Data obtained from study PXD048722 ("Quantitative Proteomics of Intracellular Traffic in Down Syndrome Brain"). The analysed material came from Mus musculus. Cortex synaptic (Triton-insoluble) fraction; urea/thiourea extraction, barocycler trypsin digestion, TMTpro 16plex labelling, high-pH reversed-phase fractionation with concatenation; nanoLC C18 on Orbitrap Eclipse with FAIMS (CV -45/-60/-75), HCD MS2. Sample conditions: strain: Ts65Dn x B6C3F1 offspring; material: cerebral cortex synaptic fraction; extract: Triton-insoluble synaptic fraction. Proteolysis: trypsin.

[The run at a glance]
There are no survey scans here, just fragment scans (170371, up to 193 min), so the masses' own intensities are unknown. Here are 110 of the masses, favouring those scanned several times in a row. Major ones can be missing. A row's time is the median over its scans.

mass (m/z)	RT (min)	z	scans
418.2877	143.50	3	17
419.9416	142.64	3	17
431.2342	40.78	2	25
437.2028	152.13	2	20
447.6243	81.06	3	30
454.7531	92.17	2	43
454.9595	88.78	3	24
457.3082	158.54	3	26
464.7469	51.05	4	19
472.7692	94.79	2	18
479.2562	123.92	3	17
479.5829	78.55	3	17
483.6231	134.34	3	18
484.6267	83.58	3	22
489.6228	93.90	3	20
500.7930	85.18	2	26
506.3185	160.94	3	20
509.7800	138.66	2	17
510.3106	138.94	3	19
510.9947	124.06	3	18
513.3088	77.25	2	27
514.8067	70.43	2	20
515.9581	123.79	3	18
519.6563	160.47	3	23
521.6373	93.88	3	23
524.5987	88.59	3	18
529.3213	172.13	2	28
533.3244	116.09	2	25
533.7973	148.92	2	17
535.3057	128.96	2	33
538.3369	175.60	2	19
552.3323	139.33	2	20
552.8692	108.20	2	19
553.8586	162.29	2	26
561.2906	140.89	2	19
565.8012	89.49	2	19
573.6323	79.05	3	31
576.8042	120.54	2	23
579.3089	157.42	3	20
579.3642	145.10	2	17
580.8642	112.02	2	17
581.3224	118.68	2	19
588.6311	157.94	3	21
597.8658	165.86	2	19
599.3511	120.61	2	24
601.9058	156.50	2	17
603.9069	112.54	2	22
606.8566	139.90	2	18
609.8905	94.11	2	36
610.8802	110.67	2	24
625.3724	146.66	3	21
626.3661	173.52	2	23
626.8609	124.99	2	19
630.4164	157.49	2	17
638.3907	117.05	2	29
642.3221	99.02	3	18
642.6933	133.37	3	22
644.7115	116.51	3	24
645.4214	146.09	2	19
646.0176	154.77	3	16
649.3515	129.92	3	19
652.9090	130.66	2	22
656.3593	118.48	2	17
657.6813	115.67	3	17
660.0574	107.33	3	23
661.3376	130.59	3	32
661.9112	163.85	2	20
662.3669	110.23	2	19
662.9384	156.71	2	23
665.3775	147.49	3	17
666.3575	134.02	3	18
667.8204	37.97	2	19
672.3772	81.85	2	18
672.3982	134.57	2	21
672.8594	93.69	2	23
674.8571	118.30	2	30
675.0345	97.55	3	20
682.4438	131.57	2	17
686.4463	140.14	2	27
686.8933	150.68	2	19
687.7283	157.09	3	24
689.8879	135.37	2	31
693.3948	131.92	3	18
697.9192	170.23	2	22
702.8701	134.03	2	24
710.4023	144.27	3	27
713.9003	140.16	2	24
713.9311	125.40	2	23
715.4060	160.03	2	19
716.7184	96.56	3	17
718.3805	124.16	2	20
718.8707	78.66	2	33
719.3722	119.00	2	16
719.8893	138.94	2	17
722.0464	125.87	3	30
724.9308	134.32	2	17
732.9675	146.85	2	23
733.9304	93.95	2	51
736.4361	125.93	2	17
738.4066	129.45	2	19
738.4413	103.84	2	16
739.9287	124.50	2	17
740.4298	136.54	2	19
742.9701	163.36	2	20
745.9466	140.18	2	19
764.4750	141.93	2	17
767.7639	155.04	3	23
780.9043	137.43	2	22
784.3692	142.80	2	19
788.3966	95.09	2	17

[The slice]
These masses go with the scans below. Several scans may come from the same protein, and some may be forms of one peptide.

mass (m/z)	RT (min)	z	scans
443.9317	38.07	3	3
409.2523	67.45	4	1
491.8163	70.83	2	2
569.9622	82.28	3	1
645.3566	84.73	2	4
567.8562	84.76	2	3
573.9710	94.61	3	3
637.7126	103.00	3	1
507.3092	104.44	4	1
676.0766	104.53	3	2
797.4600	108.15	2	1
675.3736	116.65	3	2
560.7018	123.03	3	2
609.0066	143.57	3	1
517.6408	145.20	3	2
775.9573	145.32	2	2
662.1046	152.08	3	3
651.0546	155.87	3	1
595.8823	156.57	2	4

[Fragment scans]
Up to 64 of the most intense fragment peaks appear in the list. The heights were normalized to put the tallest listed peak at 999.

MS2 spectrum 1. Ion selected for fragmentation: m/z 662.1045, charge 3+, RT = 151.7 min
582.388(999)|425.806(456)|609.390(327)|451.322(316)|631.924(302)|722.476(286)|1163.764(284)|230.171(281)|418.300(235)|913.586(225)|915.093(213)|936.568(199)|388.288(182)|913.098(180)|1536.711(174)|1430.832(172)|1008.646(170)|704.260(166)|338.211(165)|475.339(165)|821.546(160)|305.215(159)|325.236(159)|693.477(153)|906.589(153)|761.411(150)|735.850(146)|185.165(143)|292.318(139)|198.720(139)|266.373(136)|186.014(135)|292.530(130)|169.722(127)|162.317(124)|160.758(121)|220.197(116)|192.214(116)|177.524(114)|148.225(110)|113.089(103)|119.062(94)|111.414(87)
Peptide candidates:
#1 [TMTpro]-LK[TMTpro]VVDVIGTK[TMTpro] | 0.99
Assigned peaks: 305.215 is whole tag, 418.300 is b1, 425.806 is b2++, 451.322 is y1, 475.339 is b3++, 582.388 is b5++, 609.390 is y3, 631.924 is b6++, 722.476 is y4, 821.546 is y5, 936.568 is y6, 1163.764 is b5

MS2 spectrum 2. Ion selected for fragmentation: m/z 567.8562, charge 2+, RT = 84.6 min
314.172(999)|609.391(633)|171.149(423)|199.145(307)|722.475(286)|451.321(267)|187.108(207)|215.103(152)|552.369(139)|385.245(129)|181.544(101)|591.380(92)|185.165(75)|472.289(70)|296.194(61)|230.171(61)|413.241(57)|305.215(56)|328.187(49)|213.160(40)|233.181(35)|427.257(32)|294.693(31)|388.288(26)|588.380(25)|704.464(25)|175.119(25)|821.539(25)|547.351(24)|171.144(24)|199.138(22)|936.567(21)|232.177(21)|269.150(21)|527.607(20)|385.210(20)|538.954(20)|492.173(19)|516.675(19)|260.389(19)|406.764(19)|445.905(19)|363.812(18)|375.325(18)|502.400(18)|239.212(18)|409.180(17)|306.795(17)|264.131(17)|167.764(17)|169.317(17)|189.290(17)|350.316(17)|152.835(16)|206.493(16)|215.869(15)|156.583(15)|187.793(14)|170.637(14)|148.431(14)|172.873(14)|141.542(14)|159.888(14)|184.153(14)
Compared with scan 1, the neutral mass is about 849.59 Da lighter. The peaks in common include that scan's y1, y3, y4, y5 and y6. Shifted by that mass: that scan's b5 to 314.172 (b3 here).
Peptide candidates:
#1 VVDVIGTK[TMTpro] | 0.99
Assigned peaks: 171.149 is a2, 185.165 is int VI-CO, 187.108 is int VD-CO, 199.145 is b2, 213.160 is int VI, 215.103 is int VD, 305.215 is whole tag, 314.172 is b3, 328.187 is int DVI, 385.210 is int DVIG, 385.245 is a4, 413.241 is b4, 427.257 is int VDVI, 451.321 is y1, 552.369 is y2, 591.380 is y3-H2O, 609.391 is y3, 704.464 is y4-H2O, 722.475 is y4, 821.539 is y5, 936.567 is y6

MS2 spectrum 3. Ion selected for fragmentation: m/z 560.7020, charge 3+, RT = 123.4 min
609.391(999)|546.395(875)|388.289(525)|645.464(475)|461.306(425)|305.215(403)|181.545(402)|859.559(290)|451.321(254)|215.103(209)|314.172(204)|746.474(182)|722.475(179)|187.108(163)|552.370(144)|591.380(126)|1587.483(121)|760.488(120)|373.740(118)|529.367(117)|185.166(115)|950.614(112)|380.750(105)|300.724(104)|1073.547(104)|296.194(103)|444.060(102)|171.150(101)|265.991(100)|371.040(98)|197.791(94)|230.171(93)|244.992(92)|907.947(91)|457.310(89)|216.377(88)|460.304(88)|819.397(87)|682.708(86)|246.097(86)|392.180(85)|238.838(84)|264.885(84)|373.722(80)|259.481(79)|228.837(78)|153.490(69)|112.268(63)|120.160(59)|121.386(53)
Relative to scan 1, the neutral mass is about 304.21 Da lighter. The peaks in common include that scan's y1, y3 and y4. Shifted by that mass: that scan's b5 to 859.559.
Peptide candidates:
#1 LK[TMTpro]VVDVIGTK[TMTpro] | 0.98
Assigned peaks: 296.194 is y3-H2O++, 305.215 is whole tag, 314.172 is int VVD, 451.321 is y1, 529.367 is b2-NH3, 546.395 is b2, 552.370 is y2, 591.380 is y3-H2O, 609.391 is y3, 645.464 is b3, 722.475 is y4, 746.474 is int K[TMTpro]VVD, 859.559 is b5

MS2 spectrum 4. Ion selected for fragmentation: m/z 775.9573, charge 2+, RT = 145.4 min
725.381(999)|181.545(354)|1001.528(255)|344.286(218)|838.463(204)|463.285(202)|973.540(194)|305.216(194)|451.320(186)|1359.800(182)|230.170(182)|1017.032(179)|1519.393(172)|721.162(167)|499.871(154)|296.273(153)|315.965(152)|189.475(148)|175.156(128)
Peptide candidates:
#1 [TMTpro]-GTFDIYVK[TMTpro] | 0.99
Assigned peaks: 305.216 is whole tag, 451.320 is y1, 463.285 is b2, 725.381 is b4, 838.463 is b5, 1001.528 is b6

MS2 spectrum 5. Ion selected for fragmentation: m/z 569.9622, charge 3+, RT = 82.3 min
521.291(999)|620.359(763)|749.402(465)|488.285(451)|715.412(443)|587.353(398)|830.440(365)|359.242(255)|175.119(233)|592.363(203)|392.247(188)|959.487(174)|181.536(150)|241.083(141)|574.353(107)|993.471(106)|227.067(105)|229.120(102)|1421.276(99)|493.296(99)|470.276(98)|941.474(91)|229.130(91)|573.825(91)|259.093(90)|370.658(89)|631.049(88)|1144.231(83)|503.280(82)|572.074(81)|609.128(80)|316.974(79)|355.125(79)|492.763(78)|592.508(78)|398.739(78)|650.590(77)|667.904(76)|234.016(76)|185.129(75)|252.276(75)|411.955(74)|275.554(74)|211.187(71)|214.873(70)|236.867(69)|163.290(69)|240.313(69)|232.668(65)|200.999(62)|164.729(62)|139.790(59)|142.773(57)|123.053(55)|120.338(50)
Peptide candidates:
#1 [TMTpro]-SEVEEN[Deamidated]GAVEIAR | 0.99
Assigned peaks: 175.119 is y1, 185.129 is int IA, 229.120 is int EV, 229.130 is y2-NH3, 241.083 is int EE-H2O, 259.093 is int EE, 359.242 is y3, 392.247 is b1, 470.276 is y4-H2O, 488.285 is y4, 493.296 is a2, 503.280 is b2-H2O, 521.291 is b2, 587.353 is y5, 592.363 is a3, 620.359 is b3, 715.412 is y7, 749.402 is b4, 830.440 is y8, 941.474 is y9-H2O, 959.487 is y9, 993.471 is b6

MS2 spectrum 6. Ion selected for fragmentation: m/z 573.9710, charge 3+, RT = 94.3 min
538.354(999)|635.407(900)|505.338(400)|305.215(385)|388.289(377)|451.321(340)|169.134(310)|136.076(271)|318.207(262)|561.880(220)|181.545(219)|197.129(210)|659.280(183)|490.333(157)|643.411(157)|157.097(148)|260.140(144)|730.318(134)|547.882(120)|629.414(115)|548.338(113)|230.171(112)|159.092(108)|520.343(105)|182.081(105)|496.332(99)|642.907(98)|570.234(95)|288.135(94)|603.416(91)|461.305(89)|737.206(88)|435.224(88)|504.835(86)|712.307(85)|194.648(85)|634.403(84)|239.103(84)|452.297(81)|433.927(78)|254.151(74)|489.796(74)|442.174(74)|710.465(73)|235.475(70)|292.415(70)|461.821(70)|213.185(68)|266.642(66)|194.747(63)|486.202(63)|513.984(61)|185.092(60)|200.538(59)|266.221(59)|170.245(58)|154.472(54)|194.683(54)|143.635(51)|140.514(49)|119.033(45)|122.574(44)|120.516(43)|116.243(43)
Peptide candidates:
#1 TWGDAGAAAGGGIPSK[TMTpro] | 0.90
Assigned peaks: 159.092 is Imm-W, 260.140 is a2, 288.135 is b2, 305.215 is whole tag, 318.207 is y3++, 442.174 is b4-H2O, 451.321 is y1, 520.343 is y2-H2O, 538.354 is y2, 570.234 is b6-H2O, 635.407 is y3, 659.280 is b7, 712.307 is b8-H2O, 730.318 is b8

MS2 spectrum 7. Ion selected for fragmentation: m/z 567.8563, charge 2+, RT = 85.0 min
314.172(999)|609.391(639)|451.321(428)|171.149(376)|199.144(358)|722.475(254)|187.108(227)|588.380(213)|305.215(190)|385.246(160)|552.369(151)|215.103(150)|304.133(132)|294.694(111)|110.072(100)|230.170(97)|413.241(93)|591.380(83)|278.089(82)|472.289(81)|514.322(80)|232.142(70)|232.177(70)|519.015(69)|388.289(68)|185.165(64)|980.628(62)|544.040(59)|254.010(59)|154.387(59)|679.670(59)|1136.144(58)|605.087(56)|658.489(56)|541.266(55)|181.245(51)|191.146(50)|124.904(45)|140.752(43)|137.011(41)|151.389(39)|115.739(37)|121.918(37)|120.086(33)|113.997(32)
The same precursor as scan 2 and at about the same time. Shared peaks include that scan's b2, b3, b4, y1, y2, y3 and y4.
Peptide candidates:
#1 VVDVIGTK[TMTpro] | 0.99
Assigned peaks: 171.149 is a2, 187.108 is int VD-CO, 199.144 is b2, 215.103 is int VD, 305.215 is whole tag, 314.172 is b3, 385.246 is a4, 413.241 is b4, 451.321 is y1, 552.369 is y2, 591.380 is y3-H2O, 609.391 is y3, 722.475 is y4

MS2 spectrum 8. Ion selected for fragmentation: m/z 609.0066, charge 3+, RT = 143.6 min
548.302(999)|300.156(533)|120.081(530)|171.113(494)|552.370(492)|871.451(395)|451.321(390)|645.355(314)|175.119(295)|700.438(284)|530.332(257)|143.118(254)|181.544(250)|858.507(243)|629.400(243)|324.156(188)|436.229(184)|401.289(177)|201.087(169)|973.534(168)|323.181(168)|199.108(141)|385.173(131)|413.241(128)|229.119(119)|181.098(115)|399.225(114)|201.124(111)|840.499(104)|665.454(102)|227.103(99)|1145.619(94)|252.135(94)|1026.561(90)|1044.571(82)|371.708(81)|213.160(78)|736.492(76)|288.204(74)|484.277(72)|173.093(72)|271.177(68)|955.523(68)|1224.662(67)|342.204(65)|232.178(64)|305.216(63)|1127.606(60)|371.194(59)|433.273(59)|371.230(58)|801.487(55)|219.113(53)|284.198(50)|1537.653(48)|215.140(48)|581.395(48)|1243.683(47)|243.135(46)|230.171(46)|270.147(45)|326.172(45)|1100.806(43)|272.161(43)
Peptide candidates:
#1 VAEVIAPTADGTAVELIR | 0.99
Assigned peaks: 143.118 is a2, 171.113 is b2, 175.119 is y1, 252.135 is int APT-H2O, 270.147 is int APT, 271.177 is y2-NH3, 272.161 is a3, 284.198 is int VIA, 288.204 is y2, 300.156 is b3, 342.204 is int EVI, 371.230 is a4, 385.173 is int PTAD, 399.225 is b4, 401.289 is y3, 413.241 is int AEVI, 530.332 is y4, 629.400 is y5, 700.438 is y6, 801.487 is y7, 840.499 is y8-H2O, 858.507 is y8, 955.523 is y9-H2O, 973.534 is y9, 1026.561 is y10-H2O, 1044.571 is y10, 1127.606 is y11-H2O, 1145.619 is y11, 1224.662 is y12-H2O

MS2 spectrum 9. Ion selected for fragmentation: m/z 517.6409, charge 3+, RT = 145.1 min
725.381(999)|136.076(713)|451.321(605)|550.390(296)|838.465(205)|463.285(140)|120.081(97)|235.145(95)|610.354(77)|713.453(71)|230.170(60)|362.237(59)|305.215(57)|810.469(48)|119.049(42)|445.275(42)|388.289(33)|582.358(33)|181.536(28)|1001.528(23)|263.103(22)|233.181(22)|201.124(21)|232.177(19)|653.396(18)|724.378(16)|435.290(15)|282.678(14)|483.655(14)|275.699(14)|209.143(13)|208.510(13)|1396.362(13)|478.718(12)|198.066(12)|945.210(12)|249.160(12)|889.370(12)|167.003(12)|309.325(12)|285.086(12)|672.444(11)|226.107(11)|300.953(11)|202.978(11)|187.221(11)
The same neutral mass as scan 4, in a different charge state and at about the same time. Shared peaks include scan 4's b2, b4, b5, b6 and y1.
Peptide candidates:
#1 [TMTpro]-GTFDIYVK[TMTpro] | 0.99
Assigned peaks: 120.081 is Imm-F, 136.076 is Imm-Y, 263.103 is int FD, 275.699 is y2++, 305.215 is whole tag, 362.237 is b1, 435.290 is a2, 445.275 is b2-H2O, 451.321 is y1, 463.285 is b2, 550.390 is y2, 582.358 is a3, 610.354 is b3, 713.453 is y3, 725.381 is b4, 810.469 is a5, 838.465 is b5, 1001.528 is b6

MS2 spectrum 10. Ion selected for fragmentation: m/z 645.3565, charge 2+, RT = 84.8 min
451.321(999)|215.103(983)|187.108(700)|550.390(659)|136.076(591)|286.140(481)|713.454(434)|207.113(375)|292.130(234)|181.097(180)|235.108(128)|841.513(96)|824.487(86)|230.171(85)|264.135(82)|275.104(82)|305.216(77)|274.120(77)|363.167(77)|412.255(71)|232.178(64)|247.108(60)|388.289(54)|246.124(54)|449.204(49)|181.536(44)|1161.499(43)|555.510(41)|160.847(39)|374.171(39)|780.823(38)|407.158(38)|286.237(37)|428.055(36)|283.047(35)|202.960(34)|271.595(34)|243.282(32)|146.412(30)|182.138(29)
Peptide candidates:
#1 DVAYQYVK[TMTpro] | 0.99
Assigned peaks: 136.076 is Imm-Y, 187.108 is a2, 207.113 is int AY-CO, 215.103 is b2, 235.108 is int AY, 264.135 is int YQ-CO, 286.140 is b3, 292.130 is int YQ, 305.216 is whole tag, 363.167 is int AYQ, 449.204 is b4, 451.321 is y1, 550.390 is y2, 713.454 is y3, 824.487 is y4-NH3, 841.513 is y4

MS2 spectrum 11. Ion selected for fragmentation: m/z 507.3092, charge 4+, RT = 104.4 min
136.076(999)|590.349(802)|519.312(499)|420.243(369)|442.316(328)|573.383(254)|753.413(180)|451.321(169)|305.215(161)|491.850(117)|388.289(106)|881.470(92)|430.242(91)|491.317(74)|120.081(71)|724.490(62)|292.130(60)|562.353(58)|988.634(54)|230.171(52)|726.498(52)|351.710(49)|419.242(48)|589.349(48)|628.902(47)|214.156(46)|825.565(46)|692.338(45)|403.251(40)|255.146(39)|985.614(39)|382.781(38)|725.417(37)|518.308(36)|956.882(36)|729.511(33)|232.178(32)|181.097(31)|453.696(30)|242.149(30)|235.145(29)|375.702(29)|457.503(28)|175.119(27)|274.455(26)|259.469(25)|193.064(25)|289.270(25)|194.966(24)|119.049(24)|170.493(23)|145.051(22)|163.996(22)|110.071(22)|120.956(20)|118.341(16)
Peptide candidates:
#1 [TMTpro]-DVAYQYVK[TMTpro]K[TMTpro] | 0.99
Assigned peaks: 136.076 is Imm-Y, 292.130 is int YQ, 305.215 is whole tag, 420.243 is b1, 442.316 is y2++, 451.321 is y1, 491.317 is a2, 491.850 is y3++, 519.312 is b2, 562.353 is a3, 573.383 is y4++, 590.349 is b3, 628.902 is y5-NH3++, 725.417 is a4, 753.413 is b4, 881.470 is b5

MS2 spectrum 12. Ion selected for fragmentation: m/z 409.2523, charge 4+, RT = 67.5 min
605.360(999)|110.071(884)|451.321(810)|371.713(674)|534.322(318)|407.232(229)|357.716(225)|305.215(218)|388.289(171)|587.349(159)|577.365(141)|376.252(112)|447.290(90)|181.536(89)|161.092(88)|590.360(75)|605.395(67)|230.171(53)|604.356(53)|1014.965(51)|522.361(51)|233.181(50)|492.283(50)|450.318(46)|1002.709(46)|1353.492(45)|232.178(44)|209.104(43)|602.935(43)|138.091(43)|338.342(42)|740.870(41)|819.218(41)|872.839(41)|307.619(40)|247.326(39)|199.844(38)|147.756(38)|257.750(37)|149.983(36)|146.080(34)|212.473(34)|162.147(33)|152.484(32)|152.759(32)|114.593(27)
Peptide candidates:
#1 [TMTpro]-AASAHAIGTVK[TMTpro] | 0.99
Assigned peaks: 110.071 is Imm-H, 209.104 is int AH, 305.215 is whole tag, 371.713 is b5++, 376.252 is b1, 407.232 is b6++, 447.290 is b2, 451.321 is y1, 492.283 is b8++, 534.322 is b3, 577.365 is a4, 587.349 is b4-H2O, 605.360 is b4

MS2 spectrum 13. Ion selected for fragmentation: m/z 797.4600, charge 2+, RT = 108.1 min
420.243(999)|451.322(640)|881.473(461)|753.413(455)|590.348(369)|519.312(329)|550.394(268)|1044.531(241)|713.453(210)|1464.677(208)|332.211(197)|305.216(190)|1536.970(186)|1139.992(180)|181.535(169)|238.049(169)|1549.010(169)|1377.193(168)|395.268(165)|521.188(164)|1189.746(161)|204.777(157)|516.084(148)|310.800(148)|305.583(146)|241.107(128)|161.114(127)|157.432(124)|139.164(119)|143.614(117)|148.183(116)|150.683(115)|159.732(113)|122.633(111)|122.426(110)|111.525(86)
Against scan 10, the neutral mass is about 304.21 Da heavier. The peaks in common include scan 10's y1, y2 and y3. Moved by the same mass: scan 10's b2 to 519.312, b3 to 590.348, b4 to 753.413.
Peptide candidates:
#1 [TMTpro]-DVAYQYVK[TMTpro] | 0.99
Assigned peaks: 305.216 is whole tag, 420.243 is b1, 451.322 is y1, 519.312 is b2, 550.394 is y2, 590.348 is b3, 713.453 is y3, 753.413 is b4, 881.473 is b5, 1044.531 is b6

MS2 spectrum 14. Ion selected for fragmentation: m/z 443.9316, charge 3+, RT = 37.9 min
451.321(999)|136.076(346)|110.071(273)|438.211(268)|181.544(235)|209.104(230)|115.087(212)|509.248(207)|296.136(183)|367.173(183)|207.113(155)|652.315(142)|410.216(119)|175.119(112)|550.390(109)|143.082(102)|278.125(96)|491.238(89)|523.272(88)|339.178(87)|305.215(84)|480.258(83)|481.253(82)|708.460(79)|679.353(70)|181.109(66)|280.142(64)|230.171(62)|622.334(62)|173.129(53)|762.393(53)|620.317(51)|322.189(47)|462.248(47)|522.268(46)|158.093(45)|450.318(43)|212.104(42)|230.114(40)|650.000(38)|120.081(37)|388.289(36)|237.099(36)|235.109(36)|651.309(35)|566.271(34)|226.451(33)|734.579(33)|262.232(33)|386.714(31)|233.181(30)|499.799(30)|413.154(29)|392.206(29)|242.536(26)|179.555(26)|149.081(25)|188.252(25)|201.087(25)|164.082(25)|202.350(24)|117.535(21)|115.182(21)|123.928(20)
Compared with scan 12, this peptide measures about 304.21 Da lighter. Shared peaks include scan 12's y1. Moved by the same mass: that scan's b2 to 143.082, b3 to 230.114.
Peptide candidates:
#1 AASAHAIGTVK[TMTpro] | 0.99
Assigned peaks: 110.071 is Imm-H, 115.087 is a2, 143.082 is b2, 181.109 is int AH-CO, 209.104 is int AH, 212.104 is b3-H2O, 230.114 is b3, 278.125 is int SAH-H2O, 280.142 is int AHA, 296.136 is int SAH, 305.215 is whole tag, 322.189 is int HAI, 367.173 is int ASAH, 410.216 is a5, 438.211 is b5, 451.321 is y1, 481.253 is a6, 491.238 is b6-H2O, 509.248 is b6, 550.390 is y2, 622.334 is b7, 679.353 is b8, 708.460 is y4, 762.393 is b9-H2O

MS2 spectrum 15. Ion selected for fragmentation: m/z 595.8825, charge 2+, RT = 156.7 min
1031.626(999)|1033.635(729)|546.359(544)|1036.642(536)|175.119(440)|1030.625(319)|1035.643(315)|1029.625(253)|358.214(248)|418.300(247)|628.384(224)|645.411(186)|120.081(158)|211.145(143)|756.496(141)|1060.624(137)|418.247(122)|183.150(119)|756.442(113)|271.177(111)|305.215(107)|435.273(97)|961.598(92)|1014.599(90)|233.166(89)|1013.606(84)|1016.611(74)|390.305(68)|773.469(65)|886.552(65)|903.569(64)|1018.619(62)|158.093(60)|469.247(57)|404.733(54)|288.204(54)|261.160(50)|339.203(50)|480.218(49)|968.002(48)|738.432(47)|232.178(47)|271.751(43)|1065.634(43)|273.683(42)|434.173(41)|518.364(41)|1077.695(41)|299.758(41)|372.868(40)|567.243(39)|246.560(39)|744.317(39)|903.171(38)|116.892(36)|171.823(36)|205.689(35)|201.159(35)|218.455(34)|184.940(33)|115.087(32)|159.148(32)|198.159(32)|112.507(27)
Peptide candidates:
#1 [TMTpro]-LQPLFLR | 0.95
Assigned peaks: 120.081 is Imm-F, 158.093 is y1-NH3, 175.119 is y1, 271.177 is y2-NH3, 288.204 is y2, 305.215 is whole tag, 339.203 is int QPL, 358.214 is int PLF, 390.305 is a1, 418.247 is y3-NH3, 418.300 is b1, 435.273 is y3, 518.364 is a2, 546.359 is b2, 628.384 is y5-NH3, 645.411 is y5, 756.442 is y6-NH3, 756.496 is b4, 773.469 is y6, 903.569 is b5

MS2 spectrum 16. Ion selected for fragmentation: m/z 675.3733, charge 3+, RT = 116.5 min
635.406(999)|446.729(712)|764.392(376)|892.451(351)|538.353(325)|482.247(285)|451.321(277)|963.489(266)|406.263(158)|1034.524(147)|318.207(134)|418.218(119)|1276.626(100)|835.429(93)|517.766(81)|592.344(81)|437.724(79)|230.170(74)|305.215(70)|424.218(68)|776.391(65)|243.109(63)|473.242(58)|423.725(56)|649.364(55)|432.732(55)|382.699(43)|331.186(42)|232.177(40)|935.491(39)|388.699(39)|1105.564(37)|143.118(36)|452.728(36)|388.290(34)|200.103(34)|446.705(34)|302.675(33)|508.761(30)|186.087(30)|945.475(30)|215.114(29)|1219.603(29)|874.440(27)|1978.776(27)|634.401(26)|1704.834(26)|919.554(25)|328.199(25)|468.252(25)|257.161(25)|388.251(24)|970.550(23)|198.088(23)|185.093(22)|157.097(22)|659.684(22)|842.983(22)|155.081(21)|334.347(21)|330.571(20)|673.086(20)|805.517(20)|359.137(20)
Compared with scan 6, this peptide measures about 304.21 Da heavier. The peaks in common include scan 6's y1, y2, y3 and y3++. Shifted by that mass: that scan's b2 to 592.344, b7 to 963.489, b8 to 1034.524.
Peptide candidates:
#1 [TMTpro]-TWGDAGAAAGGGIPSK[TMTpro] | 0.99
Assigned peaks: 157.097 is int PS-CO, 185.093 is int PS, 186.087 is int AGG, 200.103 is int AGA, 243.109 is int AGGG, 305.215 is whole tag, 318.207 is y3++, 359.137 is int WGD, 406.263 is b1, 451.321 is y1, 538.353 is y2, 592.344 is b2, 635.406 is y3, 649.364 is b3, 764.392 is b4, 805.517 is y5, 835.429 is b5, 874.440 is b6-H2O, 892.451 is b6, 919.554 is y7, 935.491 is a7, 945.475 is b7-H2O, 963.489 is b7, 1034.524 is b8, 1105.564 is b9, 1219.603 is b11, 1276.626 is b12

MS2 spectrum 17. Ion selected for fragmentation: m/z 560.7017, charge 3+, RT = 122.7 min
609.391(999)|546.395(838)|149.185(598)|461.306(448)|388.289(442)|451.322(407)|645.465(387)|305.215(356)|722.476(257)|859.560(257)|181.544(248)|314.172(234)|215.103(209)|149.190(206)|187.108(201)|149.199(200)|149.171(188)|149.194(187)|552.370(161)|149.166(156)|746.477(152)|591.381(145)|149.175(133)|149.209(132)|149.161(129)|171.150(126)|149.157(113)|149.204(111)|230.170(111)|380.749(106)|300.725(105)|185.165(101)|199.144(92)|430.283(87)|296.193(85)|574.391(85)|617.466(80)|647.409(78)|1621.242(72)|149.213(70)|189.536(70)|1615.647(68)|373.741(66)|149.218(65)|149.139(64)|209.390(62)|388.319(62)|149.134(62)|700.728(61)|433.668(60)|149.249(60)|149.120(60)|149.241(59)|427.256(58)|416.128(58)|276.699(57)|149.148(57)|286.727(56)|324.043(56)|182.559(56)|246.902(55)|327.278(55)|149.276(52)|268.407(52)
Same precursor as scan 3. Recurring here: scan 3's b2, b3, b5, y1, y2, y3 and y4.
Peptide candidates:
#1 LK[TMTpro]VVDVIGTK[TMTpro] | 0.99
Assigned peaks: 296.193 is y3-H2O++, 305.215 is whole tag, 314.172 is int VVD, 427.256 is int VDVI, 430.283 is b5++, 451.322 is y1, 546.395 is b2, 552.370 is y2, 591.381 is y3-H2O, 609.391 is y3, 617.466 is a3, 645.465 is b3, 722.476 is y4, 746.477 is int K[TMTpro]VVD, 859.560 is b5

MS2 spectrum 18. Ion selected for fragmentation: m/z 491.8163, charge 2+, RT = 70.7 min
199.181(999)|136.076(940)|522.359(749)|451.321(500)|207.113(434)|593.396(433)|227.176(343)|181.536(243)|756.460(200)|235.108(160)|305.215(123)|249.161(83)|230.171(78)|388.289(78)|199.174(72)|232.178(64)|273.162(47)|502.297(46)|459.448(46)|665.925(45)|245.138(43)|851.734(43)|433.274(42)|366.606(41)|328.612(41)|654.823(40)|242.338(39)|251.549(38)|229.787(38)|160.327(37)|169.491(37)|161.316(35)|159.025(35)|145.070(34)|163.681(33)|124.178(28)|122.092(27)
Peptide candidates: unidentified

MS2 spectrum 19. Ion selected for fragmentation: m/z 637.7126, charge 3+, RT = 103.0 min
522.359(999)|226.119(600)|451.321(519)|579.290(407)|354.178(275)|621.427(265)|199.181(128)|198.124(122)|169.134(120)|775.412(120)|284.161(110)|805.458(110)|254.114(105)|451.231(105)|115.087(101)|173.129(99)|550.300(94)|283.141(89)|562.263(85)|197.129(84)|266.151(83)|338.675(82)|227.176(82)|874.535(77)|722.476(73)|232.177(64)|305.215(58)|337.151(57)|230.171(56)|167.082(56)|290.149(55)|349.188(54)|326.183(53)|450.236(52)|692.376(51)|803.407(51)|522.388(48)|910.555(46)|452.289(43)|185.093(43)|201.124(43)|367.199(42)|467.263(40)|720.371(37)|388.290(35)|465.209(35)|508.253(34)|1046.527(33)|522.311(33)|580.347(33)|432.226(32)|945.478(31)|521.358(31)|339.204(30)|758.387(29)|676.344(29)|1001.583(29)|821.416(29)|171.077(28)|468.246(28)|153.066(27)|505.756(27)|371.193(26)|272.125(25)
Peptide candidates:
#1 ILPQPQGAPVSTTVAK[TMTpro] | 0.99
Assigned peaks: 199.181 is a2, 226.119 is int GAP, 227.176 is b2, 266.151 is int PVS-H2O, 283.141 is int PQG, 284.161 is int PVS, 305.215 is whole tag, 339.204 is int LPQ, 354.178 is int QPQ, 451.231 is int PQPQ, 451.321 is y1, 452.289 is b4, 508.253 is int PQPQG, 522.359 is y2, 550.300 is int PQGAPV, 579.290 is int PQPQGA, 621.427 is y3, 722.476 is y4, 805.458 is b8, 910.555 is y6, 1001.583 is b10

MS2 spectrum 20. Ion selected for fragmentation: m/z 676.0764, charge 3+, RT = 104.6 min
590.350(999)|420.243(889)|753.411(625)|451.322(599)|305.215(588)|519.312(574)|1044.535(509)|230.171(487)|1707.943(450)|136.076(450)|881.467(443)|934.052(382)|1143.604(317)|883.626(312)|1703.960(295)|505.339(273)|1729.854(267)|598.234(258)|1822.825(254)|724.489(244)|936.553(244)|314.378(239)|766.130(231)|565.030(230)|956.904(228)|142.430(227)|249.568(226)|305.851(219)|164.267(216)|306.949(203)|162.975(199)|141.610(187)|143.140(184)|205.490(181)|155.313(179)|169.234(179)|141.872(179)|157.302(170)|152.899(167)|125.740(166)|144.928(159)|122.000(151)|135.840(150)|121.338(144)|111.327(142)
Same neutral mass as scan 11, in a different charge state and at about the same time. The peaks in common include scan 11's b1, b2, b3, b4, b5 and y1.
Peptide candidates:
#1 [TMTpro]-DVAYQYVK[TMTpro]K[TMTpro] | 0.99
Assigned peaks: 136.076 is Imm-Y, 305.215 is whole tag, 420.243 is b1, 451.322 is y1, 519.312 is b2, 590.350 is b3, 753.411 is b4, 881.467 is b5, 883.626 is y2, 1044.535 is b6, 1143.604 is b7

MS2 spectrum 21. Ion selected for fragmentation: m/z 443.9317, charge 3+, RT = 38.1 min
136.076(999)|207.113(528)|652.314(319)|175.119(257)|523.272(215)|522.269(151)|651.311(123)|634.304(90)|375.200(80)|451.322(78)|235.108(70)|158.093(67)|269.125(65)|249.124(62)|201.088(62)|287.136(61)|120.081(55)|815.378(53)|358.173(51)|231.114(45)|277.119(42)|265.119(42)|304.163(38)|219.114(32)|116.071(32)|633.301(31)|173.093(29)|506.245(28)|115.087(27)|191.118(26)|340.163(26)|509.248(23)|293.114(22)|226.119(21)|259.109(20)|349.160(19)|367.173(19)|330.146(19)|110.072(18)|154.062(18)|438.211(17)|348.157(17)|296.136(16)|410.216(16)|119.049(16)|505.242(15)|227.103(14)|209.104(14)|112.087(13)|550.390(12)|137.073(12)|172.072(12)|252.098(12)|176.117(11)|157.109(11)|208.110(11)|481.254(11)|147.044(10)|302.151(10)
Peptide candidates:
#1 AASAHAIGTVK[TMTpro] | 0.50
#2 none of these | 0.50
Assigned peaks: 110.072 is Imm-H, 115.087 is a2, 410.216 is a5, 438.211 is b5, 451.322 is y1, 481.254 is a6, 509.248 is b6, 550.390 is y2

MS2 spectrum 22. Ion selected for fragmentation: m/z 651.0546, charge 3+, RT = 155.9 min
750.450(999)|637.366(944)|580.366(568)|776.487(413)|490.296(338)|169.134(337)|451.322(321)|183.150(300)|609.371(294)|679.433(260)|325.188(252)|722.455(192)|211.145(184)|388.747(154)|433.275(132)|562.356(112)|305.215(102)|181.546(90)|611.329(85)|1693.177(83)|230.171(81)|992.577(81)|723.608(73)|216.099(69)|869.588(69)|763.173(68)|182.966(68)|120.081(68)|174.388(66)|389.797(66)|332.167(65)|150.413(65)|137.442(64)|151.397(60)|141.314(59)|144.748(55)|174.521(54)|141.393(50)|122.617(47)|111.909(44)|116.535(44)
Peptide candidates:
#1 [TMTpro]-QGFLPLNTPVEK[TMTpro] | 0.99
Assigned peaks: 120.081 is Imm-F, 183.150 is int LP-CO, 211.145 is int LP, 216.099 is int NT, 305.215 is whole tag, 325.188 is int PLN, 388.747 is y4++, 433.275 is b1, 451.322 is y1, 490.296 is b2, 562.356 is y2-H2O, 580.366 is y2, 609.371 is a3, 637.366 is b3, 679.433 is y3, 722.455 is a4, 750.450 is b4, 776.487 is y4

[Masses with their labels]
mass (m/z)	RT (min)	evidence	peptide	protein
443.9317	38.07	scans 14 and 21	AASAHAIGTVK[TMTpro]	Prkar2b
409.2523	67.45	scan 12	[TMTpro]-AASAHAIGTVK[TMTpro]	Prkar2b
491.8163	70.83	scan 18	unassigned	-
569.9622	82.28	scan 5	[TMTpro]-SEVEEN[Deamidated]GAVEIAR	Prkar2b
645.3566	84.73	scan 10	DVAYQYVK[TMTpro]	Ssbp1
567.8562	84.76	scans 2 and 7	VVDVIGTK[TMTpro]	Prkar2b
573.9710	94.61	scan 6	TWGDAGAAAGGGIPSK[TMTpro]	Prkar2b
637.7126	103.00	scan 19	ILPQPQGAPVSTTVAK[TMTpro]	Rimbp2
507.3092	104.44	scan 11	[TMTpro]-DVAYQYVK[TMTpro]K[TMTpro]	Ssbp1
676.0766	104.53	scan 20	[TMTpro]-DVAYQYVK[TMTpro]K[TMTpro]	Ssbp1
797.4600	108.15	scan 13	[TMTpro]-DVAYQYVK[TMTpro]	Ssbp1
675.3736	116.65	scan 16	[TMTpro]-TWGDAGAAAGGGIPSK[TMTpro]	Prkar2b
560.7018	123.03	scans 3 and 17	LK[TMTpro]VVDVIGTK[TMTpro]	Prkar2b
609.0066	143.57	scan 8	VAEVIAPTADGTAVELIR	Rimbp2
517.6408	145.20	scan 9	[TMTpro]-GTFDIYVK[TMTpro]	Prkar2b
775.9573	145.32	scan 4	[TMTpro]-GTFDIYVK[TMTpro]	Prkar2b
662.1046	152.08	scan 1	[TMTpro]-LK[TMTpro]VVDVIGTK[TMTpro]	Prkar2b
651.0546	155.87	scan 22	[TMTpro]-QGFLPLNTPVEK[TMTpro]	Rimbp2
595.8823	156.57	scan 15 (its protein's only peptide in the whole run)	[TMTpro]-LQPLFLR	Tmem121b (rests on one peptide)

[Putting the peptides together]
- Scans 1, 2, 3, 4, 5, 6, 7, 9, 12, 14, 16 and 17: 6 peptides of cAMP-dependent protein kinase type II-beta regulatory subunit (Prkar2b, P31324). These scans cover residues 57-72, 195-202, 284-293, 329-341 and 360-370 of its 416 residues. Scan 21 may belong here too.
- Scans 8, 19 and 22: 3 peptides of RIMS-binding protein 2 (Rimbp2, Q80U40). These scans cover residues 550-567, 671-686 and 948-959 of its 1072 residues.
- Scans 10, 11, 13 and 20: 2 peptides of Single-stranded DNA-binding protein, mitochondrial (Ssbp1, Q9CYR0). These scans cover residues 96-104 of its 152 residues.